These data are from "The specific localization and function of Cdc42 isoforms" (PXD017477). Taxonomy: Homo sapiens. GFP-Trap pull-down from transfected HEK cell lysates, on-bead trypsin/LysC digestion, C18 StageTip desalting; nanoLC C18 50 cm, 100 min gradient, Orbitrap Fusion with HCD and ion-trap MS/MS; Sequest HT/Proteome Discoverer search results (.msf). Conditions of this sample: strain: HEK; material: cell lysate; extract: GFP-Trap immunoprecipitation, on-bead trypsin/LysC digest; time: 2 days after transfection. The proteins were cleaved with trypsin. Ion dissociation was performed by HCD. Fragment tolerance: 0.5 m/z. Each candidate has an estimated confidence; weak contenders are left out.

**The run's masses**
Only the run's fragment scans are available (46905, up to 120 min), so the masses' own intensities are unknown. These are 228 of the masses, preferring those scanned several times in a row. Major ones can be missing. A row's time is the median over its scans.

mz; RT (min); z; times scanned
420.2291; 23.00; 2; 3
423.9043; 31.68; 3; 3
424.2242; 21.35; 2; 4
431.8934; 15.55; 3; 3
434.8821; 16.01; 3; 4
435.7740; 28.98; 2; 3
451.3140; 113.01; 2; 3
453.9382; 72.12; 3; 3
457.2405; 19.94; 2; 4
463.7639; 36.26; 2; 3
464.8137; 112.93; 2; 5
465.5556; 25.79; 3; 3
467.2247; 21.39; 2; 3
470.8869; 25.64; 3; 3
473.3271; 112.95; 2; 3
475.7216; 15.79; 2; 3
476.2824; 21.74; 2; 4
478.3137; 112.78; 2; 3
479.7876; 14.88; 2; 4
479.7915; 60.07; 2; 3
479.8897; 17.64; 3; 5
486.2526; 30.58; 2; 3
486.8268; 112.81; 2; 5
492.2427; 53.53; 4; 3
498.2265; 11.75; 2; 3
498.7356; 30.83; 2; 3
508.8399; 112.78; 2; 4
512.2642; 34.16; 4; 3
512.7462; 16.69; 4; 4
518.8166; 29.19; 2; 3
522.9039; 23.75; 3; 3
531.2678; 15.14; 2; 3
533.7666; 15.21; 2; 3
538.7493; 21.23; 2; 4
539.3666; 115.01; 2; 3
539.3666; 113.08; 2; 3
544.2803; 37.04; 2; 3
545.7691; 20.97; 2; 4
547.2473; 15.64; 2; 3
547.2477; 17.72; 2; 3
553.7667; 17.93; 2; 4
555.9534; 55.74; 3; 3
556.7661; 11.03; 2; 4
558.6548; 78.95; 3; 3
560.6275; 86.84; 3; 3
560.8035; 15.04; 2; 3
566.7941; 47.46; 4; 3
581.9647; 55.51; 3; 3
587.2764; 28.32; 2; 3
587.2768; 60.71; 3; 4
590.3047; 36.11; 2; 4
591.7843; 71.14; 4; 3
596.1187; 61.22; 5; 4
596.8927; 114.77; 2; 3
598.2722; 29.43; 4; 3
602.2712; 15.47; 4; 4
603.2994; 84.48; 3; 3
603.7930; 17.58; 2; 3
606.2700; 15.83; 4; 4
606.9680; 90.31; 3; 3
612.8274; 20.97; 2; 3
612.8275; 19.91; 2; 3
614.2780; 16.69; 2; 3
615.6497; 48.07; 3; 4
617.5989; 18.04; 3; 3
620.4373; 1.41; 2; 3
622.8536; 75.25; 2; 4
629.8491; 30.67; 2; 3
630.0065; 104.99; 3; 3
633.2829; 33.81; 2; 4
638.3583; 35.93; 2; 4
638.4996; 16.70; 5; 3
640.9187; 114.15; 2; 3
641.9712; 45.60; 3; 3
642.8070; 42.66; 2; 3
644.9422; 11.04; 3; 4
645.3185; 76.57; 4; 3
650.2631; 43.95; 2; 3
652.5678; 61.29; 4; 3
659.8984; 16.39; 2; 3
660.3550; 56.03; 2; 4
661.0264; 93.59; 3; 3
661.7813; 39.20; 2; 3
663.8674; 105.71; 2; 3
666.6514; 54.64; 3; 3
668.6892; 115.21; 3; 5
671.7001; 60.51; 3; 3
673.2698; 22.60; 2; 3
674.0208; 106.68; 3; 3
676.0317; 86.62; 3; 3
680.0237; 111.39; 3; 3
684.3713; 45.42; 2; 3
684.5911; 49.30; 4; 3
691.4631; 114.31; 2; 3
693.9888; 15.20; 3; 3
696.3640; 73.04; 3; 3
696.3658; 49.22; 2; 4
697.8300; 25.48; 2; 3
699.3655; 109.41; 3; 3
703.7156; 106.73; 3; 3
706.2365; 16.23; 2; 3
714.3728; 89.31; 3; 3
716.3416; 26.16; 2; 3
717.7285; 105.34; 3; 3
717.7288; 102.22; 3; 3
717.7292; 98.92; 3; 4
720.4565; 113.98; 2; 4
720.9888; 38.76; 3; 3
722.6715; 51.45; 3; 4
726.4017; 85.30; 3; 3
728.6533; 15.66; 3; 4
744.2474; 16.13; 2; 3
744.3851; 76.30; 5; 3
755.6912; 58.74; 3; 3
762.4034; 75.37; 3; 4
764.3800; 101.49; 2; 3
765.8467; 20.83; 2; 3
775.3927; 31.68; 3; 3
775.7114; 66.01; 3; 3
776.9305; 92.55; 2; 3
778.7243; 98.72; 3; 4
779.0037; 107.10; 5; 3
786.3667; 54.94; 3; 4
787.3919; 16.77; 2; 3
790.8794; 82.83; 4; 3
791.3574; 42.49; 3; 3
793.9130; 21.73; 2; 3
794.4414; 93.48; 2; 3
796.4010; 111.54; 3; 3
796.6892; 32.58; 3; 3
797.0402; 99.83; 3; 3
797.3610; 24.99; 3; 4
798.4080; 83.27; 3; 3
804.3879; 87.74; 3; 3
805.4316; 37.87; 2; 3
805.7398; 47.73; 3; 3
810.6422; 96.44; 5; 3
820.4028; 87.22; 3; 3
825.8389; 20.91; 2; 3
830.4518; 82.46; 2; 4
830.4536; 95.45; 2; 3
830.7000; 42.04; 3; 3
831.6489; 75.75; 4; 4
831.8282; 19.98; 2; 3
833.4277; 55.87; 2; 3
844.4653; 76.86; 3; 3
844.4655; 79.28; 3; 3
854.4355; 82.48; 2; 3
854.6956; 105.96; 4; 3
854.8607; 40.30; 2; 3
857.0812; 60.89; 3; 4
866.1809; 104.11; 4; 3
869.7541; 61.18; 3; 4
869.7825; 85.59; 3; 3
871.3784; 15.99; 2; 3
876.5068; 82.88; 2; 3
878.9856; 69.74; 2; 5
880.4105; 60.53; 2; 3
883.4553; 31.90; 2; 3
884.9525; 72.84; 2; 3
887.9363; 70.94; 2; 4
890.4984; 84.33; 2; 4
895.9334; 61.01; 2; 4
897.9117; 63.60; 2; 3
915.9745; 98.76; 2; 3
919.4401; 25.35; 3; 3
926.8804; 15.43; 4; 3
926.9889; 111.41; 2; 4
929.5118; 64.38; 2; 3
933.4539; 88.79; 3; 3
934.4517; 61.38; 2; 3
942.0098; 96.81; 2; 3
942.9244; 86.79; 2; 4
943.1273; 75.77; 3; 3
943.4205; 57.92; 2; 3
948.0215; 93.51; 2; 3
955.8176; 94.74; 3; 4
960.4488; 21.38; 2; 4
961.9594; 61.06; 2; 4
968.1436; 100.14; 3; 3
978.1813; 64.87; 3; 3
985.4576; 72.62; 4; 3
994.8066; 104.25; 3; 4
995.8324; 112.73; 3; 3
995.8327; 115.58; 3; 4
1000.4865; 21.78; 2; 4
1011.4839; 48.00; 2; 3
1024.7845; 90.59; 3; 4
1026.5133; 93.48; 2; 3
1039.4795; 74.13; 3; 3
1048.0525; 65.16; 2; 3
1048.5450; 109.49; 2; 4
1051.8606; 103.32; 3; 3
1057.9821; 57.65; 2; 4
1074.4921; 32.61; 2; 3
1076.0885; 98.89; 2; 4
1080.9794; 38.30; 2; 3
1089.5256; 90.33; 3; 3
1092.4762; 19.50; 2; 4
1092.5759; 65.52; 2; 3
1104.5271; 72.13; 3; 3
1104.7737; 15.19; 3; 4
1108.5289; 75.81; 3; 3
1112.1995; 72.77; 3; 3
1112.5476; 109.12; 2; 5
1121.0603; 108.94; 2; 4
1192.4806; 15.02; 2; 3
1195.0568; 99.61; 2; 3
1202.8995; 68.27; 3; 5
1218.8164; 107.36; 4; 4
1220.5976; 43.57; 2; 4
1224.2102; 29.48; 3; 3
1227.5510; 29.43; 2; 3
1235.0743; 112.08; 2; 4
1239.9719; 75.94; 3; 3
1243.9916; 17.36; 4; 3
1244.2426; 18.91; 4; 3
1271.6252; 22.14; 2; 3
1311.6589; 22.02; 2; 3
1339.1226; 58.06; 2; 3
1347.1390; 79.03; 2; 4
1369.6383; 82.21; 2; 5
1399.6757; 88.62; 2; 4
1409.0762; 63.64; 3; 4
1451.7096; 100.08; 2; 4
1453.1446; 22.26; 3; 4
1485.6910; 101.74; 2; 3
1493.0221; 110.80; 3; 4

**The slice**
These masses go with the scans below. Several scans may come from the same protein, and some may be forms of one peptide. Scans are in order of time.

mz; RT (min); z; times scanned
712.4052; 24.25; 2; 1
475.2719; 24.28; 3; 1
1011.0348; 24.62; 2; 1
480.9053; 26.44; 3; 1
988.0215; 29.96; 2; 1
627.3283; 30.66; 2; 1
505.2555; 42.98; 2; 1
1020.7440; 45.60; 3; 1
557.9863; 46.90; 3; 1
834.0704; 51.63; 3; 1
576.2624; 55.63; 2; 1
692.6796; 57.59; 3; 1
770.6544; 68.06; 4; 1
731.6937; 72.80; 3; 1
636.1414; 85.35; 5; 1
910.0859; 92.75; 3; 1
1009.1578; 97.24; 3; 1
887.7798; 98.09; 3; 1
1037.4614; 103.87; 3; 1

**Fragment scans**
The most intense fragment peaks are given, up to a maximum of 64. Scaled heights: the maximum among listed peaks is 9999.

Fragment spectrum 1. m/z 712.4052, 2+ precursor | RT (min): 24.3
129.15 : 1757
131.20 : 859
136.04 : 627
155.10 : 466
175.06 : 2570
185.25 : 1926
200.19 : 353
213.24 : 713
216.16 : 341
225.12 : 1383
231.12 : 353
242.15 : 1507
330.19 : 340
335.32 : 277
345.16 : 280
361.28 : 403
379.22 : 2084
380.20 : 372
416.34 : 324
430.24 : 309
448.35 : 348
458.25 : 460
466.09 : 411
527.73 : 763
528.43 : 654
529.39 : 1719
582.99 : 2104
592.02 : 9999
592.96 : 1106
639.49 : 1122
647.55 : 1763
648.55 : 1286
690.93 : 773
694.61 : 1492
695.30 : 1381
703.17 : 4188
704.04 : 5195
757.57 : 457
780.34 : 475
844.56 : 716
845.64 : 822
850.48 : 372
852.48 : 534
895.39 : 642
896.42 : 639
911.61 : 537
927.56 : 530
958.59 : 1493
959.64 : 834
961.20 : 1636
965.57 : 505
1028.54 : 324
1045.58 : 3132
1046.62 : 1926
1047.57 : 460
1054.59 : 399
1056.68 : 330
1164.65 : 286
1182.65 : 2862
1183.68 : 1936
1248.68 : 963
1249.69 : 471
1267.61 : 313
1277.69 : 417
Interpretation: LQHSNSLDLLRK - confident, 99%
From: FAST kinase domain-containing protein 1, mitochondrial (FASTKD1, Q53R41)
Labelled peaks:
592.02: y10(2+)
703.17: precursor-H2O(2+)
1045.58: y9
1182.65: y10
582.99: y10-H2O(2+)
379.22: b3
1183.68: y10+i
1046.62: y9+i
129.15: y1-H2O
529.39: y4
242.15: b2
958.59: y8
225.12: b2-NH3
639.49: b11(2+)
959.64: y8+i
844.56: y7
895.39: b8
780.34: b7
757.57: y6
1277.69: b11
361.28: b3-H2O
380.20: b3+i
416.34: y3
1028.54: y9-NH3
1164.65: y10-H2O

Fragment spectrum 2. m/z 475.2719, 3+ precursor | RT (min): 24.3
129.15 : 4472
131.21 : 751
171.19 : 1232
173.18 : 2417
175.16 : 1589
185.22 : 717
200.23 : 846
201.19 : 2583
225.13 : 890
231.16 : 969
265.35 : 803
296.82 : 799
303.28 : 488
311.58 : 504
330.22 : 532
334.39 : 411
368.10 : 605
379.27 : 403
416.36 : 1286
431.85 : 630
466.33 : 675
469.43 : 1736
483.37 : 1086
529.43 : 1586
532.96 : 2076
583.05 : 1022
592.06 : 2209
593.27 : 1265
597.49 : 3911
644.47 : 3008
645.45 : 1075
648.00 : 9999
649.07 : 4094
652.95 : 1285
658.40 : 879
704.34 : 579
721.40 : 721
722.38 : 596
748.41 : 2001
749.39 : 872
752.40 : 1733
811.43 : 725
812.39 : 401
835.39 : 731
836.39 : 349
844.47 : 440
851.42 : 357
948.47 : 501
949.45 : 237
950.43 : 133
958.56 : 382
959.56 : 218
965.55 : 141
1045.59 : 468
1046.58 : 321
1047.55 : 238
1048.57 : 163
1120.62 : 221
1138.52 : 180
The same neutral mass as scan 1, in a different charge state and at about the same time. The peaks in common include that scan's y3, y4, y7, y8, y9 and y10(2+).
Interpretation: LQHSNSLDLLRK - confident, 99%
From: FAST kinase domain-containing protein 1, mitochondrial (FASTKD1, Q53R41)
Labelled peaks:
129.15: y1-H2O
644.47: y5
592.06: y10(2+)
469.43: precursor-H2O(3+)
529.43: y4
416.36: y3
645.45: y5+i
583.05: y10-H2O(2+)
225.13: b2-NH3
265.35: y4(2+)
466.33: b4
303.28: y2
1045.59: y9
844.47: y7
334.39: b6(2+)
958.56: y8
1046.58: y9+i
959.56: y8+i

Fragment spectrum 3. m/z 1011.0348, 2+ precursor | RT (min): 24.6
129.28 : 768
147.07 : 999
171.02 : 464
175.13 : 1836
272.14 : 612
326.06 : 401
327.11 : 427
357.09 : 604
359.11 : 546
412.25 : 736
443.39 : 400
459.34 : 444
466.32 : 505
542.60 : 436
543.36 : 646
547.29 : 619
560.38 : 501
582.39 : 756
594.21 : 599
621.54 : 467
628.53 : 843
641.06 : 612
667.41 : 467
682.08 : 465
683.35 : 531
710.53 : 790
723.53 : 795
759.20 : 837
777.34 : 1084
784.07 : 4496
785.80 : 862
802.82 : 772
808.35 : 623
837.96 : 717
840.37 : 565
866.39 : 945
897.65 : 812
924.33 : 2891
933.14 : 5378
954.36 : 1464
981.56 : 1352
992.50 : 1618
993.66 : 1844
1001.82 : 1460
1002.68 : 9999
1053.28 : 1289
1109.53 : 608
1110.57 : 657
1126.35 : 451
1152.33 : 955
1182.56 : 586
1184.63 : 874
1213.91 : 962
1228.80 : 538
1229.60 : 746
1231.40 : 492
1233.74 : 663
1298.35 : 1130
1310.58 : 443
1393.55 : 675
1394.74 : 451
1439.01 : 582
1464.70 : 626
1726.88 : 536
Interpretation: no confident match

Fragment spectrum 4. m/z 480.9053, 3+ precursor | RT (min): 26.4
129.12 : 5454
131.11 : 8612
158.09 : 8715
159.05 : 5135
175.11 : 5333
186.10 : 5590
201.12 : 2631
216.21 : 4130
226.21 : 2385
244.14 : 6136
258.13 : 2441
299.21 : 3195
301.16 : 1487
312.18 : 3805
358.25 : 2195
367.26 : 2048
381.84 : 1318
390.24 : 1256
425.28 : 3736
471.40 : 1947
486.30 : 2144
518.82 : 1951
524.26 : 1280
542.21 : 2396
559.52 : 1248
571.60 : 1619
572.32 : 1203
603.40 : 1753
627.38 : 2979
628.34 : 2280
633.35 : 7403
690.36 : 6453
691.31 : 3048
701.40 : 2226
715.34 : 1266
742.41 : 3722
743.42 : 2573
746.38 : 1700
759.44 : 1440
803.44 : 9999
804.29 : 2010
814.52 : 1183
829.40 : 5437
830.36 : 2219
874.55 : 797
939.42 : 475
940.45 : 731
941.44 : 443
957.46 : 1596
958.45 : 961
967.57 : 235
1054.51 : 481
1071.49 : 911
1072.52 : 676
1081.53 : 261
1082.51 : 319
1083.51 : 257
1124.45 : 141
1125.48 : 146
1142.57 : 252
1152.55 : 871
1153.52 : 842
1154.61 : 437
Interpretation: NALANQSDCVLHR - probable, 90%
From: Anaphase-promoting complex subunit 7 (ANAPC7, Q9UJX3)
Labelled peaks:
158.09: a2
186.10: b2
829.40: y7
175.11: y1
312.18: y2
425.28: y3
742.41: y6
299.21: b3
627.38: y5
830.36: y7+i
571.60: y10(2+)
957.46: y8
381.84: y10(3+)
524.26: y4
814.52: b8
958.45: y8+i
1071.49: y9
940.45: y8-NH3
1072.52: y9+i
1054.51: y9-NH3
939.42: y8-H2O
941.44: y8-NH3+i
1142.57: y10

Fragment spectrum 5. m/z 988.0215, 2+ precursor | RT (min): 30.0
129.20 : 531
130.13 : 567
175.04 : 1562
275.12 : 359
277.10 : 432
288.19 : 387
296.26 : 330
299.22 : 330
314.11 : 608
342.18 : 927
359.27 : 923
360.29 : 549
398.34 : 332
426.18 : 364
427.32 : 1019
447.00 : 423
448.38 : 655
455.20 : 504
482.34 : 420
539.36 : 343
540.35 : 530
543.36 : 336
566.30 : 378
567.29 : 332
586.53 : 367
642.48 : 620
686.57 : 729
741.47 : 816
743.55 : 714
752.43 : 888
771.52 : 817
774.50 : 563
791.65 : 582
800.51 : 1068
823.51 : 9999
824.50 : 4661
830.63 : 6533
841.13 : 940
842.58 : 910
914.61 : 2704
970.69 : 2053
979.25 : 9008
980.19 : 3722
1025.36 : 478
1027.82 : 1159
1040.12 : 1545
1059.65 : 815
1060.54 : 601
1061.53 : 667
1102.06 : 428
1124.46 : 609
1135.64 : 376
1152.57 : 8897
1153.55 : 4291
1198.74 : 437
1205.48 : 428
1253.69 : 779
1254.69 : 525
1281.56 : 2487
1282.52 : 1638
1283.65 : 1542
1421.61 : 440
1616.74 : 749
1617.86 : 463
Interpretation: ISDLHRESVDHLTIPSR - confident, 99%
From: Isoleucine--tRNA ligase, cytoplasmic (IARS1, P41252)
Labelled peaks:
823.51: y7
979.25: precursor-H2O(2+)
1152.57: b10
830.63: y14(2+)
824.50: y7+i
1153.55: b10+i
175.04: y1
342.18: y3-NH3
359.27: y3
752.43: b13(2+)
1253.69: y11
1616.74: b14
686.57: y6
1254.69: y11+i
455.20: y4-NH3
1617.86: b14+i
288.19: a3
566.30: b5
1135.64: b10-NH3

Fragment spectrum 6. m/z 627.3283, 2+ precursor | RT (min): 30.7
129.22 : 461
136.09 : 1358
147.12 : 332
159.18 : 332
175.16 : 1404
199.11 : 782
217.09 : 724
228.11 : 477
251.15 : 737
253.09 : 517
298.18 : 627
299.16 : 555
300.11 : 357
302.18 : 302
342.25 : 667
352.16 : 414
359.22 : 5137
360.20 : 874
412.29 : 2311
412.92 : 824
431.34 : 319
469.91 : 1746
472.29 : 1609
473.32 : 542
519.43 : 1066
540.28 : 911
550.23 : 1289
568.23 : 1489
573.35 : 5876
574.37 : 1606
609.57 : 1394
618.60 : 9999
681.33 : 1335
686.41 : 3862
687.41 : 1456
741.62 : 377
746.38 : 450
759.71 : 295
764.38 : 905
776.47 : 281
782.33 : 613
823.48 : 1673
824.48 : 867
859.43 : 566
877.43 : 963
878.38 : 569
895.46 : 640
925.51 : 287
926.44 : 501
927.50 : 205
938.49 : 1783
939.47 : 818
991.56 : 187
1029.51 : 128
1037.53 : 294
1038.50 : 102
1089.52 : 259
Relative to scan 5, the neutral mass is about 721.39 Da lighter. The peaks in common include that scan's y1, y3, y6 and y7. Shifted by that mass, divided by the ion's charge: that scan's b14 to 895.46 (b8 here), y14(2+) to 469.91 (y8(2+) here).
Interpretation: ESVDHLTIPSR - confident, 99%
From: Isoleucine--tRNA ligase, cytoplasmic (IARS1, P41252)
Labelled peaks:
618.60: precursor-H2O(2+)
573.35: y5
359.22: y3
686.41: y6
412.29: y7(2+)
938.49: y8
469.91: y8(2+)
823.48: y7
472.29: y4
574.37: y5+i
568.23: b5
687.41: y6+i
175.16: y1
681.33: b6
550.23: b5-H2O
519.43: y9(2+)
877.43: b8-H2O
540.28: a5 or b10(2+)
764.38: b7-H2O
360.20: y3+i
824.48: y7+i
939.47: y8+i
199.11: b2-H2O
217.09: b2
342.25: y3-NH3
895.46: b8
298.18: b3-H2O
782.33: b7
878.38: b8-H2O+i
473.32: y4+i
1037.53: y9
1038.50: y9+i

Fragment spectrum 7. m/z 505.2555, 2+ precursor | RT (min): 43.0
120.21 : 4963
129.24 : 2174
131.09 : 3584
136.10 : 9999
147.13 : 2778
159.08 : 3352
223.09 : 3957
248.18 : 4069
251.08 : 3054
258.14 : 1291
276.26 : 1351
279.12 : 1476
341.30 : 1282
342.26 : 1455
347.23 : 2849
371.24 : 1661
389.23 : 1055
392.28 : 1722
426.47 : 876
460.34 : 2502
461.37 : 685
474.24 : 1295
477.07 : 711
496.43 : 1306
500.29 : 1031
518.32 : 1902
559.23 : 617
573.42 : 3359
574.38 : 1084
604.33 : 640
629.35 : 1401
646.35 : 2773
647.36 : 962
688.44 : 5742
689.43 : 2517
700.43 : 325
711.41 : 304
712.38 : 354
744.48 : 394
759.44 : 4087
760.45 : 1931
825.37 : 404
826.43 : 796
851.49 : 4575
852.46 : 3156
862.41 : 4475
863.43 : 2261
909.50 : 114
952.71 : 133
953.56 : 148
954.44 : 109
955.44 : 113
Interpretation: FCIQEIEK - probable, 90%
From: RRP12-like protein (RRP12, Q5JTH9)
Labelled peaks:
862.41: y7
759.44: y6
223.09: a2
251.08: b2
147.13: y1
646.35: y5
863.43: b7
760.45: y6+i
518.32: y4
371.24: y3-H2O or y6-H2O(2+)
629.35: y5-NH3
276.26: y2
496.43: precursor-H2O(2+)
474.24: b4-H2O
258.14: y2-H2O
389.23: y3
500.29: y4-H2O
647.36: y5+i
604.33: b5-NH3

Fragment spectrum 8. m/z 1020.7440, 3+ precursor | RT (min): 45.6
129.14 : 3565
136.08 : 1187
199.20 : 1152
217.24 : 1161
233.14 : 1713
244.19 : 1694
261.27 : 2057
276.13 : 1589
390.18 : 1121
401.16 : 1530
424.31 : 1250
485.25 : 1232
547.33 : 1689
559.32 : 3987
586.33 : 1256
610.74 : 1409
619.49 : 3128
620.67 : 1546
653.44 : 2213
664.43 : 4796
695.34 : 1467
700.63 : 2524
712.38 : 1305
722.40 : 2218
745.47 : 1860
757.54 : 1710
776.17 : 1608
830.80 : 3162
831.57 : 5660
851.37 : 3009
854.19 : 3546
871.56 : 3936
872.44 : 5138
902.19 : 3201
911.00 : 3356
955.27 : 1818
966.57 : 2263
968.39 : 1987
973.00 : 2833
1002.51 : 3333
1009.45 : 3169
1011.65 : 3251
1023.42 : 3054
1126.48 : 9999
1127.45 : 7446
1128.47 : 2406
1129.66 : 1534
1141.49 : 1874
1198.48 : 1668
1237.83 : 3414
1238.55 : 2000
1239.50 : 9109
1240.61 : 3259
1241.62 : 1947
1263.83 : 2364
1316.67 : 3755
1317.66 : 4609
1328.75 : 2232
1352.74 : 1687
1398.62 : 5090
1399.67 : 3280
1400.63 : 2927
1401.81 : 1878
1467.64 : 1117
Interpretation: KDKDDDGGEDDDANCNLICGDEYGPETR isolated at M+1 - probable, 90%
From: ATP-dependent RNA helicase A (DHX9, Q08211)
Labelled peaks:
1126.48: y10
1239.50: y11
1127.45: y10+i
559.32: y5
854.19: b16(2+)
911.00: b17(2+)
1240.61: y11+i
1023.42: y9
851.37: y7
966.57: y8
722.40: y6
653.44: b12(2+)
244.19: b2 or b4(2+)
1352.74: y12
276.13: y2
485.25: y4-NH3
136.08: Y immonium

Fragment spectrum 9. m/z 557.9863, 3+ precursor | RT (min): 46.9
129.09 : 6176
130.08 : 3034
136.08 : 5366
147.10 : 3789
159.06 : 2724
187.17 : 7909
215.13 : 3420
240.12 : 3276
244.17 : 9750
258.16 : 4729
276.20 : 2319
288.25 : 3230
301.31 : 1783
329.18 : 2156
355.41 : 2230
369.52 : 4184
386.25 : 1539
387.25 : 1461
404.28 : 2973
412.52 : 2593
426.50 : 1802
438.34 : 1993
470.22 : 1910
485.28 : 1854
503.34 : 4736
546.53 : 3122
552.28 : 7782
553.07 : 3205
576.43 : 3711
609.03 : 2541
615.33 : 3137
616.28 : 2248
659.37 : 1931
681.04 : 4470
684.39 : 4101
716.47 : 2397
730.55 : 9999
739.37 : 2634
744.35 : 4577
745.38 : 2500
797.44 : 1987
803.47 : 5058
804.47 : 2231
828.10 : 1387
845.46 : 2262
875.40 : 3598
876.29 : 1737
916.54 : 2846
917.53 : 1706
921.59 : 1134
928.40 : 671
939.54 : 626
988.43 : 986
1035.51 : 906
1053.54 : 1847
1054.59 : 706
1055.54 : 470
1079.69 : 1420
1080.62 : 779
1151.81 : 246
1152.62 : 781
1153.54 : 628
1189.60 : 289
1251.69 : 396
Interpretation: QTLLHYISNVVKEK - confident, 99%
From: Formin-like protein 2 (FMNL2, Q96PY5)
Labelled peaks:
552.28: precursor-H2O(3+)
129.09: y1-H2O
136.08: Y immonium
803.47: y7
503.34: y4
258.16: y2-H2O
147.10: y1
404.28: y3
916.54: y8
739.37: b6-NH3
609.03: y10(2+)
716.47: y6
276.20: y2
804.47: y7+i
470.22: b8-NH3(2+) or b8-H2O(2+)
485.28: y4-H2O
1053.54: b9-NH3
917.53: y8+i
386.25: y3-H2O
1079.69: y9
1152.62: b10-NH3
1080.62: y9+i
1054.59: b9-NH3+i
1153.54: b10-NH3+i
939.54: b8-NH3
1251.69: b11-NH3

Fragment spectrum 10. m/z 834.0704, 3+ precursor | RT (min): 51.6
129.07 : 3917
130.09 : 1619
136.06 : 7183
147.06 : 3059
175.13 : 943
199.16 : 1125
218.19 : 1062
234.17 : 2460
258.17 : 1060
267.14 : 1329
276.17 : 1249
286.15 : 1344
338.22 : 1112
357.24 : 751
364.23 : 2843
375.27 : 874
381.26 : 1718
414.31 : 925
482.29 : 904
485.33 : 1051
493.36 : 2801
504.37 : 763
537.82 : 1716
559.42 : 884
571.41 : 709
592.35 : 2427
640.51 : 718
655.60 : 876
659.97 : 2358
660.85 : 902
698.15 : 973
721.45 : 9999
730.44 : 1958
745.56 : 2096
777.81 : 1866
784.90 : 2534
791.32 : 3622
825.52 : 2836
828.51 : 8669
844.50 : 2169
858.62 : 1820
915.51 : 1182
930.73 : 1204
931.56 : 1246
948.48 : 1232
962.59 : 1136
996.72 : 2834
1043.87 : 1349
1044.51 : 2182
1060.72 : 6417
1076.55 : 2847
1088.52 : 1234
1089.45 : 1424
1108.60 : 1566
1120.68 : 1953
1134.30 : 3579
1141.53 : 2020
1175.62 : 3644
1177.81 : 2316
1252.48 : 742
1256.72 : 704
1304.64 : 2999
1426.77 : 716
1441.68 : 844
Interpretation: ERKPLENLSDEDRFMMQFSK - probable, 90%
From: Formin-like protein 2 (FMNL2, Q96PY5)
Labelled peaks:
828.51: precursor-H2O(3+)
1060.72: b17(2+)
129.07: y1-H2O
791.32: y19(3+)
1134.30: b18(2+)
147.06: y1
364.23: y3-NH3
996.72: b16(2+)
493.36: b4-H2O
234.17: y2
659.97: y10(2+)
381.26: y3
537.82: y8(2+)
1043.87: y17(2+)
286.15: b2
962.59: b8-H2O
258.17: a2
414.31: b3
640.51: y5
1426.77: b12
571.41: b14-H2O(3+)

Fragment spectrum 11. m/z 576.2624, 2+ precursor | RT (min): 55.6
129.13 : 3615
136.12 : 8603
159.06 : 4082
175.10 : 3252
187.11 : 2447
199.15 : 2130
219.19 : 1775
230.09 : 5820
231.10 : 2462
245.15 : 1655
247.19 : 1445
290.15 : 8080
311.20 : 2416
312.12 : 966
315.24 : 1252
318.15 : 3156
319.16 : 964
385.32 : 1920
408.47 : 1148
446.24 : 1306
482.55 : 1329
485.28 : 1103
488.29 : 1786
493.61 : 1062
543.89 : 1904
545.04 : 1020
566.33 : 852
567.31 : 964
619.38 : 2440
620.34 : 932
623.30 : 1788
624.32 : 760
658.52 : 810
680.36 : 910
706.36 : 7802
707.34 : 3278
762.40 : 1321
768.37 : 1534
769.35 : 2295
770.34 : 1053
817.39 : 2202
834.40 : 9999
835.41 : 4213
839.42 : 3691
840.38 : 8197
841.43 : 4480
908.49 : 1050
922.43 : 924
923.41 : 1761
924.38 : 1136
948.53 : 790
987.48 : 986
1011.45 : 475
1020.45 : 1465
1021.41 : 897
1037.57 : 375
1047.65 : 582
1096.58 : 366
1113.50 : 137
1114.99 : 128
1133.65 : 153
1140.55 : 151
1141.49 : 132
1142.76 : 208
Interpretation: MWQSMCPLR - probable, 90%
From: U5 small nuclear ribonucleoprotein 200 kDa helicase (SNRNP200, O75643)
Labelled peaks:
834.40: y7
290.15: a2
706.36: y6
835.41: y7+i
159.06: W immonium
707.34: y6+i
175.10: y1
318.15: b2
619.38: y5
817.39: y7-NH3
385.32: y3
488.29: y4
1020.45: y8
446.24: b3
567.31: precursor-H2O(2+)
620.34: y5+i
1021.41: y8+i

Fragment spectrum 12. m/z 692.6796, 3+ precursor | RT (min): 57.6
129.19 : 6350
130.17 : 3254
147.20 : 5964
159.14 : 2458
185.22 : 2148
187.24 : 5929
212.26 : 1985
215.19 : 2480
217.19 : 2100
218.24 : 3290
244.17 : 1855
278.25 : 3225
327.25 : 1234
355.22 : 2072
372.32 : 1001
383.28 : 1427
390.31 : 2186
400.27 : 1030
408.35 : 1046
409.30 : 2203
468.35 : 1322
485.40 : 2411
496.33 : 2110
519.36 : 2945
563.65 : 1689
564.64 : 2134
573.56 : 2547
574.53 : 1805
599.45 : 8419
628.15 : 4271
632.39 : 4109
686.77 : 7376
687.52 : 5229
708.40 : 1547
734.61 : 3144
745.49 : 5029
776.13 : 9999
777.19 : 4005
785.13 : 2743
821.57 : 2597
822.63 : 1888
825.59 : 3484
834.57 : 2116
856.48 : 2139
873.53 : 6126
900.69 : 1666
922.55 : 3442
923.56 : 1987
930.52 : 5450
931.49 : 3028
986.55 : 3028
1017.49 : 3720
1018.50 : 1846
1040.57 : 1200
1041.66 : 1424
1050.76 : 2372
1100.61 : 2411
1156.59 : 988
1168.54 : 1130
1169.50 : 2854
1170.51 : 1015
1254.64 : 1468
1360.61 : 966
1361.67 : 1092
Interpretation: RWTEIEDSHTLVTVMMK - confident, 99%
From: FAST kinase domain-containing protein 4 (TBRG4, Q969Z0)
Labelled peaks:
776.13: b13-H2O(2+)
686.77: precursor-H2O(3+)
129.19: a1 or y1-H2O
147.20: y1
930.52: b7
628.15: b10(2+)
1017.49: b8
825.59: b14-H2O(2+)
922.55: y8
278.25: y2
734.61: b12(2+)
931.49: b7+i
785.13: b13(2+)
821.57: y7
159.14: W immonium
409.30: y3
834.57: b14(2+)
923.56: y8+i
1018.50: b8+i
708.40: y6
383.28: y10(3+)
1041.66: y9-H2O
408.35: b6(2+)

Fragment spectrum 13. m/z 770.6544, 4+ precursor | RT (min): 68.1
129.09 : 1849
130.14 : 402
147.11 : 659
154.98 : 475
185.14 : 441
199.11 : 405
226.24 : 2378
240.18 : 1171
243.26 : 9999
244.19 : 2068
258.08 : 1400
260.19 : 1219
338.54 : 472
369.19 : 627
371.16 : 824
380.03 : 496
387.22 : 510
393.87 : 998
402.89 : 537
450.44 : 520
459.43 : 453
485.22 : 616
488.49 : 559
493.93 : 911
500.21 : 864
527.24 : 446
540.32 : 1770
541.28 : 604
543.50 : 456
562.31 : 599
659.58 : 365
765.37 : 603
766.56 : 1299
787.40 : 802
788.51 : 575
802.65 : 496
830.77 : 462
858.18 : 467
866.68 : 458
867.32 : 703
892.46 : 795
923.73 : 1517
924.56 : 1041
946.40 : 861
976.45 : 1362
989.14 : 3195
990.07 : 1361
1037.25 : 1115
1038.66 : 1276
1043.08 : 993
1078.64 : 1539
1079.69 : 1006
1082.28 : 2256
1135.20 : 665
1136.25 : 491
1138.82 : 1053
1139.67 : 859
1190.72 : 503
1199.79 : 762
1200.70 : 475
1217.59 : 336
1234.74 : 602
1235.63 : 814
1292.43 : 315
Interpretation: QAKPGPPQLSVMNQMQQEKELTENILK - confident, 99%
From: Integrator complex subunit 8 (INTS8, Q75QN2)
Labelled peaks:
243.26: y2-NH3
989.14: y16(2+)
1082.28: y18(2+)
129.09: y1-H2O
923.73: y15(2+) or b17-H2O(2+)
1038.66: y17(2+)
260.19: y2
1138.82: y19(2+)
787.40: b8-NH3
147.11: y1
1234.74: b12
562.31: b6-NH3
402.89: b8(2+)
802.65: y13(2+)
866.68: y14(2+)
459.43: b9(2+)
1217.59: b12-NH3

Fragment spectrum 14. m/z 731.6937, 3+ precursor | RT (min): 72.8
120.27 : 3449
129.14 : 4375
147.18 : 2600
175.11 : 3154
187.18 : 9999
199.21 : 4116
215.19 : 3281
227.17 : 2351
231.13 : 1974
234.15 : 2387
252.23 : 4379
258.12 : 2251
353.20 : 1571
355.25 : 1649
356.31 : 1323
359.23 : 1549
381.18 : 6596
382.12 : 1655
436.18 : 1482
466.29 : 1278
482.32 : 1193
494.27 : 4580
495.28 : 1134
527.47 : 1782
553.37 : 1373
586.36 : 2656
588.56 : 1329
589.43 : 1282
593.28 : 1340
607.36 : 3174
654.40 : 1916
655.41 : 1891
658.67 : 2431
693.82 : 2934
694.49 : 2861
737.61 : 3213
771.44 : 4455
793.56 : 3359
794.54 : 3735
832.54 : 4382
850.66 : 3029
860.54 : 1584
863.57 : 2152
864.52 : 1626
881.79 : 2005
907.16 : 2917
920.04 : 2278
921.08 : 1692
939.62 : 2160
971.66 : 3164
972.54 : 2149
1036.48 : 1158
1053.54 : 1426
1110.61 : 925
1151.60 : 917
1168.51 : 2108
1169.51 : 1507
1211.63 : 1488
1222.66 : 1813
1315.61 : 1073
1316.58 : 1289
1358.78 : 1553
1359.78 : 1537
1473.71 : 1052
Interpretation: GGHEIILSAFDNFKEVCGEK - probable, 90%
From: Formin-like protein 2 (FMNL2, Q96PY5)
Labelled peaks:
381.18: b4
494.27: b5
252.23: b3
129.14: y1-H2O
120.27: F immonium
737.61: y13(2+)
607.36: b6
971.66: y17(2+)
850.66: y15(2+)
693.82: y12(2+) or y18(3+)
907.16: y16(2+)
147.18: y1
658.67: y11(2+)
234.15: b3-H2O
258.12: y2-H2O
939.62: y8
1168.51: y10
527.47: y9(2+)
382.12: b4+i
860.54: b9-H2O
353.20: a4
1169.51: y10+i
436.18: y4
1053.54: y9
466.29: a5
1036.48: y9-NH3
495.28: b5+i
1315.61: y11
1473.71: y13

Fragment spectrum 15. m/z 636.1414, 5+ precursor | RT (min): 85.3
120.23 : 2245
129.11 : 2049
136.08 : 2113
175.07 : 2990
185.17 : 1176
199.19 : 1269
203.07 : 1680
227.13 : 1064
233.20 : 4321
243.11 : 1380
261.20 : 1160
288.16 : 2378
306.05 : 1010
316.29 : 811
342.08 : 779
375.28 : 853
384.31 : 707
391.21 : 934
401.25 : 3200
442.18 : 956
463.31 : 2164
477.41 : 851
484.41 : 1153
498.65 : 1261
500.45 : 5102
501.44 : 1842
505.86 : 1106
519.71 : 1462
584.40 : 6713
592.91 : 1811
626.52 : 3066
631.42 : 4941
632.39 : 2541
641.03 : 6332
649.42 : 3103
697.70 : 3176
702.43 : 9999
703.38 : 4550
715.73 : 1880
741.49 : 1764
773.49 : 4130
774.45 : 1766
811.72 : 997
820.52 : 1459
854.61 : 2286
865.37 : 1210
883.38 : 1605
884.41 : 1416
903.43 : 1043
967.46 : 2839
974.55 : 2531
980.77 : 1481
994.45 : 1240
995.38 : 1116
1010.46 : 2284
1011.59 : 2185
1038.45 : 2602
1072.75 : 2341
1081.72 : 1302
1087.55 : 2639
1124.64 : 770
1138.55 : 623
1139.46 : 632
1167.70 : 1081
Interpretation: KATRPEELLELLGGSHDLDSNQAAMVLIR - confident, 99%
From: FAST kinase domain-containing protein 4 (TBRG4, Q969Z0)
Labelled peaks:
702.43: y6
584.40: b10(2+)
641.03: b11(2+)
500.45: y4
631.42: y5
703.38: y6+i
773.49: y7
401.25: y3
697.70: b12(2+)
175.07: y1
1038.45: b9 or b19(2+)
632.39: y5+i
288.16: y2
1072.75: b20-H2O(2+)
463.31: b8(2+)
501.44: y4+i
774.45: y7+i
980.77: b18(2+)
519.71: b9(2+)
1081.72: b20(2+)
1167.70: b10
316.29: y5(2+)
342.08: b6(2+)
384.31: y3-NH3
1138.55: b21(2+)

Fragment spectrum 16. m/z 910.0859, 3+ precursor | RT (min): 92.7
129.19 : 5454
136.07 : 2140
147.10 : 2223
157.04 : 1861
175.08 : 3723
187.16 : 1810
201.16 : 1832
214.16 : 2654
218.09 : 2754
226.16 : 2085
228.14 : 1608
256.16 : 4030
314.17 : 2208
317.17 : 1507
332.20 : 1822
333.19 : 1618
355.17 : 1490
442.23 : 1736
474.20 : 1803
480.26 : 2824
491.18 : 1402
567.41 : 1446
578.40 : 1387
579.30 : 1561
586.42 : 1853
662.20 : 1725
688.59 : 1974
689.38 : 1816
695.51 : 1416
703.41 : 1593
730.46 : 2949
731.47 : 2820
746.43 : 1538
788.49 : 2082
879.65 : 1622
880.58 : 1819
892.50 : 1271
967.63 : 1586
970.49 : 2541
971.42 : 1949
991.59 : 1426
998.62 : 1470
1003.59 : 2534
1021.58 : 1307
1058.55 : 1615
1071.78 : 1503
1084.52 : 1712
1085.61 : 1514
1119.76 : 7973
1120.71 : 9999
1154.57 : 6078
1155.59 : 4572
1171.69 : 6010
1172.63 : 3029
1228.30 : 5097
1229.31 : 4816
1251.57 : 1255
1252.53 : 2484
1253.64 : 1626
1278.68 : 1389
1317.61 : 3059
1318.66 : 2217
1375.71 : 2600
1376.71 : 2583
Interpretation: SSVNCPFSSQDMKYPSPFFVFGEK - probable, 90%
From: ATP-dependent RNA helicase A (DHX9, Q08211)
Labelled peaks:
1119.76: y19(2+)
1154.57: y10
1228.30: y21(2+)
1155.59: y10+i
256.16: b3-H2O
175.08: b2
1317.61: y11
480.26: y4
970.49: y8
147.10: y1
1318.66: y11+i
136.07: Y immonium
971.42: y8+i
157.04: b2-H2O
474.20: b5-NH3
333.19: y3
579.30: y5
491.18: b5

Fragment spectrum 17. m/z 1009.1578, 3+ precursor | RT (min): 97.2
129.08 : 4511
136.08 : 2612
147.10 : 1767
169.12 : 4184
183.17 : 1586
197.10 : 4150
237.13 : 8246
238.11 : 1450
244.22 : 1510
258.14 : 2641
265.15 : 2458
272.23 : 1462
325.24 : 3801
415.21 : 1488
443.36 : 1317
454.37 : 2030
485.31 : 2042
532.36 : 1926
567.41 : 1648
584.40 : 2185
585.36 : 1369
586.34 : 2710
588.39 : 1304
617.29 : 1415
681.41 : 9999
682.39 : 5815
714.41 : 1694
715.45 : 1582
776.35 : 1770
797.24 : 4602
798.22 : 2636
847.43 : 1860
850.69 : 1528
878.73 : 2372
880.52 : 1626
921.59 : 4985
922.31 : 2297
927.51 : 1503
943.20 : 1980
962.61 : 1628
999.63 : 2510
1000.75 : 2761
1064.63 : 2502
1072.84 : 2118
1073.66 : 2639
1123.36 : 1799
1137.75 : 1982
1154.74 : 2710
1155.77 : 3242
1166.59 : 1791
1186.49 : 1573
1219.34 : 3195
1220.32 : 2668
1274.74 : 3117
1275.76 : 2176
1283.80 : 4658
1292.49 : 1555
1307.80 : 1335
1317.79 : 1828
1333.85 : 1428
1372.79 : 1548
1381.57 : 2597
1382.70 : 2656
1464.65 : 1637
Interpretation: TYPVQEYFLEDCIQMTHFVPPPKDK - probable, 90%
From: ATP-dependent RNA helicase A (DHX9, Q08211)
Labelled peaks:
681.41: y6
237.13: a2
682.39: y6+i
129.08: y1-H2O
1219.34: y20(2+)
586.34: y15(3+)
1154.74: y19(2+)
1382.70: b23(2+)
136.08: Y immonium
1381.57: y23(2+)
999.63: y17(2+)
1064.63: y9
265.15: b2
878.73: y15(2+)
584.40: y5
1072.84: y18(2+)
943.20: y16(2+)
1123.36: b18(2+) or b9-H2O
147.10: y1
567.41: y5-NH3
244.22: y4(2+) or y2-H2O
927.51: y8
443.36: b4-H2O

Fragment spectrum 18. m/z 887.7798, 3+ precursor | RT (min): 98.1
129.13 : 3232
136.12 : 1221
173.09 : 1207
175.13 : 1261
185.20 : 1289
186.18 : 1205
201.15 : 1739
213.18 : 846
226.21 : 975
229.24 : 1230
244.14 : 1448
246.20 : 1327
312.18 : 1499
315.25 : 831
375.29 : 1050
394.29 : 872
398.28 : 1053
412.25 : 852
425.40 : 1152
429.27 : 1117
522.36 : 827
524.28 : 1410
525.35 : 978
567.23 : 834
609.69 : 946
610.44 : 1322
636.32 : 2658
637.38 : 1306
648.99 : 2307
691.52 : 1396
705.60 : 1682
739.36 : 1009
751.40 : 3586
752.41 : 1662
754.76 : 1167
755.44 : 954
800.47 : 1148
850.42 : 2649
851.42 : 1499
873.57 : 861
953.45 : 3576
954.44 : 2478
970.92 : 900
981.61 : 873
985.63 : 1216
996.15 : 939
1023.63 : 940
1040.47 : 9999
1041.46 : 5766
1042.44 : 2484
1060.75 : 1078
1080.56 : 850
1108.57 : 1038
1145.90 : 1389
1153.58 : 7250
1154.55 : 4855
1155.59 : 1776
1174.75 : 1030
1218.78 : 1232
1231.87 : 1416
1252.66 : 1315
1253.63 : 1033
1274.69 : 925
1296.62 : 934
Interpretation: ISNGGLEEGKPVDLVLSCVDNFEAR - probable, 90%
From: Ubiquitin-like modifier-activating enzyme 5 (UBA5, Q9GZZ9)
Labelled peaks:
1040.47: y9
1153.58: y10
1041.46: y9+i
1154.55: y10+i
751.40: y6
953.45: y8
636.32: y5
850.42: y7
954.44: y8+i
648.99: b13(2+)
201.15: b2
705.60: b14(2+)
752.41: y6+i
851.42: y7+i
524.28: b6-H2O
1145.90: y21(2+)
246.20: y2
1252.66: y11
637.38: y5+i
175.13: y1
985.63: b10
173.09: a2
800.47: b8
429.27: b5
1060.75: y19(2+)
375.29: y3
1253.63: y11+i
996.15: y18(2+)
1296.62: b13
1274.69: y24(2+)
412.25: b5-NH3
315.25: b3
522.36: y4

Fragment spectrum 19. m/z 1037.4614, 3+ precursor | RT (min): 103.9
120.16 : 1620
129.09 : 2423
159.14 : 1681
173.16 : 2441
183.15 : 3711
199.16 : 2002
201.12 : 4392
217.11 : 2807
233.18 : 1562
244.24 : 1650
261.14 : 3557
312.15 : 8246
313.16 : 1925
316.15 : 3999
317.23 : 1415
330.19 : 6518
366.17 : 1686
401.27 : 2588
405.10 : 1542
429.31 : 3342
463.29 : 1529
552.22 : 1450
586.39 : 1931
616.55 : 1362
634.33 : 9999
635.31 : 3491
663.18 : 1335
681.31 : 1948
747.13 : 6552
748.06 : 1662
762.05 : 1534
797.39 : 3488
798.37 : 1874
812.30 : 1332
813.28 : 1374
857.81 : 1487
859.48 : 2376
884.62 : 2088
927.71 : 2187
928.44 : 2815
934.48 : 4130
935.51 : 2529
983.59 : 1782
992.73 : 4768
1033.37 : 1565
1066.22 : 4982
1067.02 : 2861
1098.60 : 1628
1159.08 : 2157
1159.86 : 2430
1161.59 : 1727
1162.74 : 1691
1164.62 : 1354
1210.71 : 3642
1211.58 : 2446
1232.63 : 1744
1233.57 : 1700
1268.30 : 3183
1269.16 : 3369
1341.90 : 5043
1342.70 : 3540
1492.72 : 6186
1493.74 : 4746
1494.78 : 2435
Interpretation: ISEVFDCWFESGSMPYAQVHYPFENK - probable, 90%
From: Isoleucine--tRNA ligase, cytoplasmic (IARS1, P41252)
Labelled peaks:
634.33: y5
312.15: b3-H2O
747.13: y12(2+)
330.19: b3
1492.72: y12
1341.90: y22(2+)
1066.22: y18(2+)
992.73: y17(2+)
1493.74: y12+i
201.12: b2
934.48: y7
183.15: b2-H2O
1210.71: y20(2+)
261.14: y2
635.31: y5+i
797.39: y6
429.31: b4
1268.30: y21(2+)
401.27: a4
935.51: y7+i
173.16: a2
129.09: y1-H2O
927.71: y23(3+) or y16(2+)
1159.08: y19(2+)
884.62: y15(2+)
798.37: y6+i
983.59: y17-H2O(2+)
1232.63: y10
1161.59: y9
1233.57: y10+i
159.14: W immonium
244.24: y2-NH3
120.16: F immonium
812.30: y13(2+)

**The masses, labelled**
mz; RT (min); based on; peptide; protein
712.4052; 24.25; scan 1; LQHSNSLDLLRK; FASTKD1
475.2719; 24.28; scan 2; LQHSNSLDLLRK; FASTKD1
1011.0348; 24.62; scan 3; not assigned; -
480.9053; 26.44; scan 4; NALANQSDCVLHR; ANAPC7
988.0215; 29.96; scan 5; ISDLHRESVDHLTIPSR; IARS1
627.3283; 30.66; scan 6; ESVDHLTIPSR; IARS1
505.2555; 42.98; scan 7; FCIQEIEK; RRP12
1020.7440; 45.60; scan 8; KDKDDDGGEDDDANCNLICGDEYGPETR isolated at M+1; DHX9
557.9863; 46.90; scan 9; QTLLHYISNVVKEK; FMNL2
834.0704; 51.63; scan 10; ERKPLENLSDEDRFMMQFSK; FMNL2
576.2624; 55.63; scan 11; MWQSMCPLR; SNRNP200
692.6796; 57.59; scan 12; RWTEIEDSHTLVTVMMK; TBRG4
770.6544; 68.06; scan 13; QAKPGPPQLSVMNQMQQEKELTENILK; INTS8
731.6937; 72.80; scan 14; GGHEIILSAFDNFKEVCGEK; FMNL2
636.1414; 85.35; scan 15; KATRPEELLELLGGSHDLDSNQAAMVLIR; TBRG4
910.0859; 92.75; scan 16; SSVNCPFSSQDMKYPSPFFVFGEK; DHX9
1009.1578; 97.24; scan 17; TYPVQEYFLEDCIQMTHFVPPPKDK; DHX9
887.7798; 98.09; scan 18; ISNGGLEEGKPVDLVLSCVDNFEAR; UBA5
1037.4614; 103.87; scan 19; ISEVFDCWFESGSMPYAQVHYPFENK; IARS1

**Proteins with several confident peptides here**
- Scans 5, 6 and 19: 3 peptides of Isoleucine--tRNA ligase, cytoplasmic (IARS1, P41252). These scans cover residues 495-511 and 520-545 of its 1262 residues.
- Scans 8, 16 and 17: 3 peptides of ATP-dependent RNA helicase A (DHX9, Q08211). These scans cover residues 567-591, 594-621 and 1025-1048 of its 1270 residues.
- Scans 9, 10 and 14: 3 peptides of Formin-like protein 2 (FMNL2, Q96PY5). These scans cover residues 278-297, 755-774 and 861-874 of its 1086 residues.
- Scans 12 and 15: 2 peptides of FAST kinase domain-containing protein 4 (TBRG4, Q969Z0). These scans cover residues 78-106 and 214-230 of its 631 residues.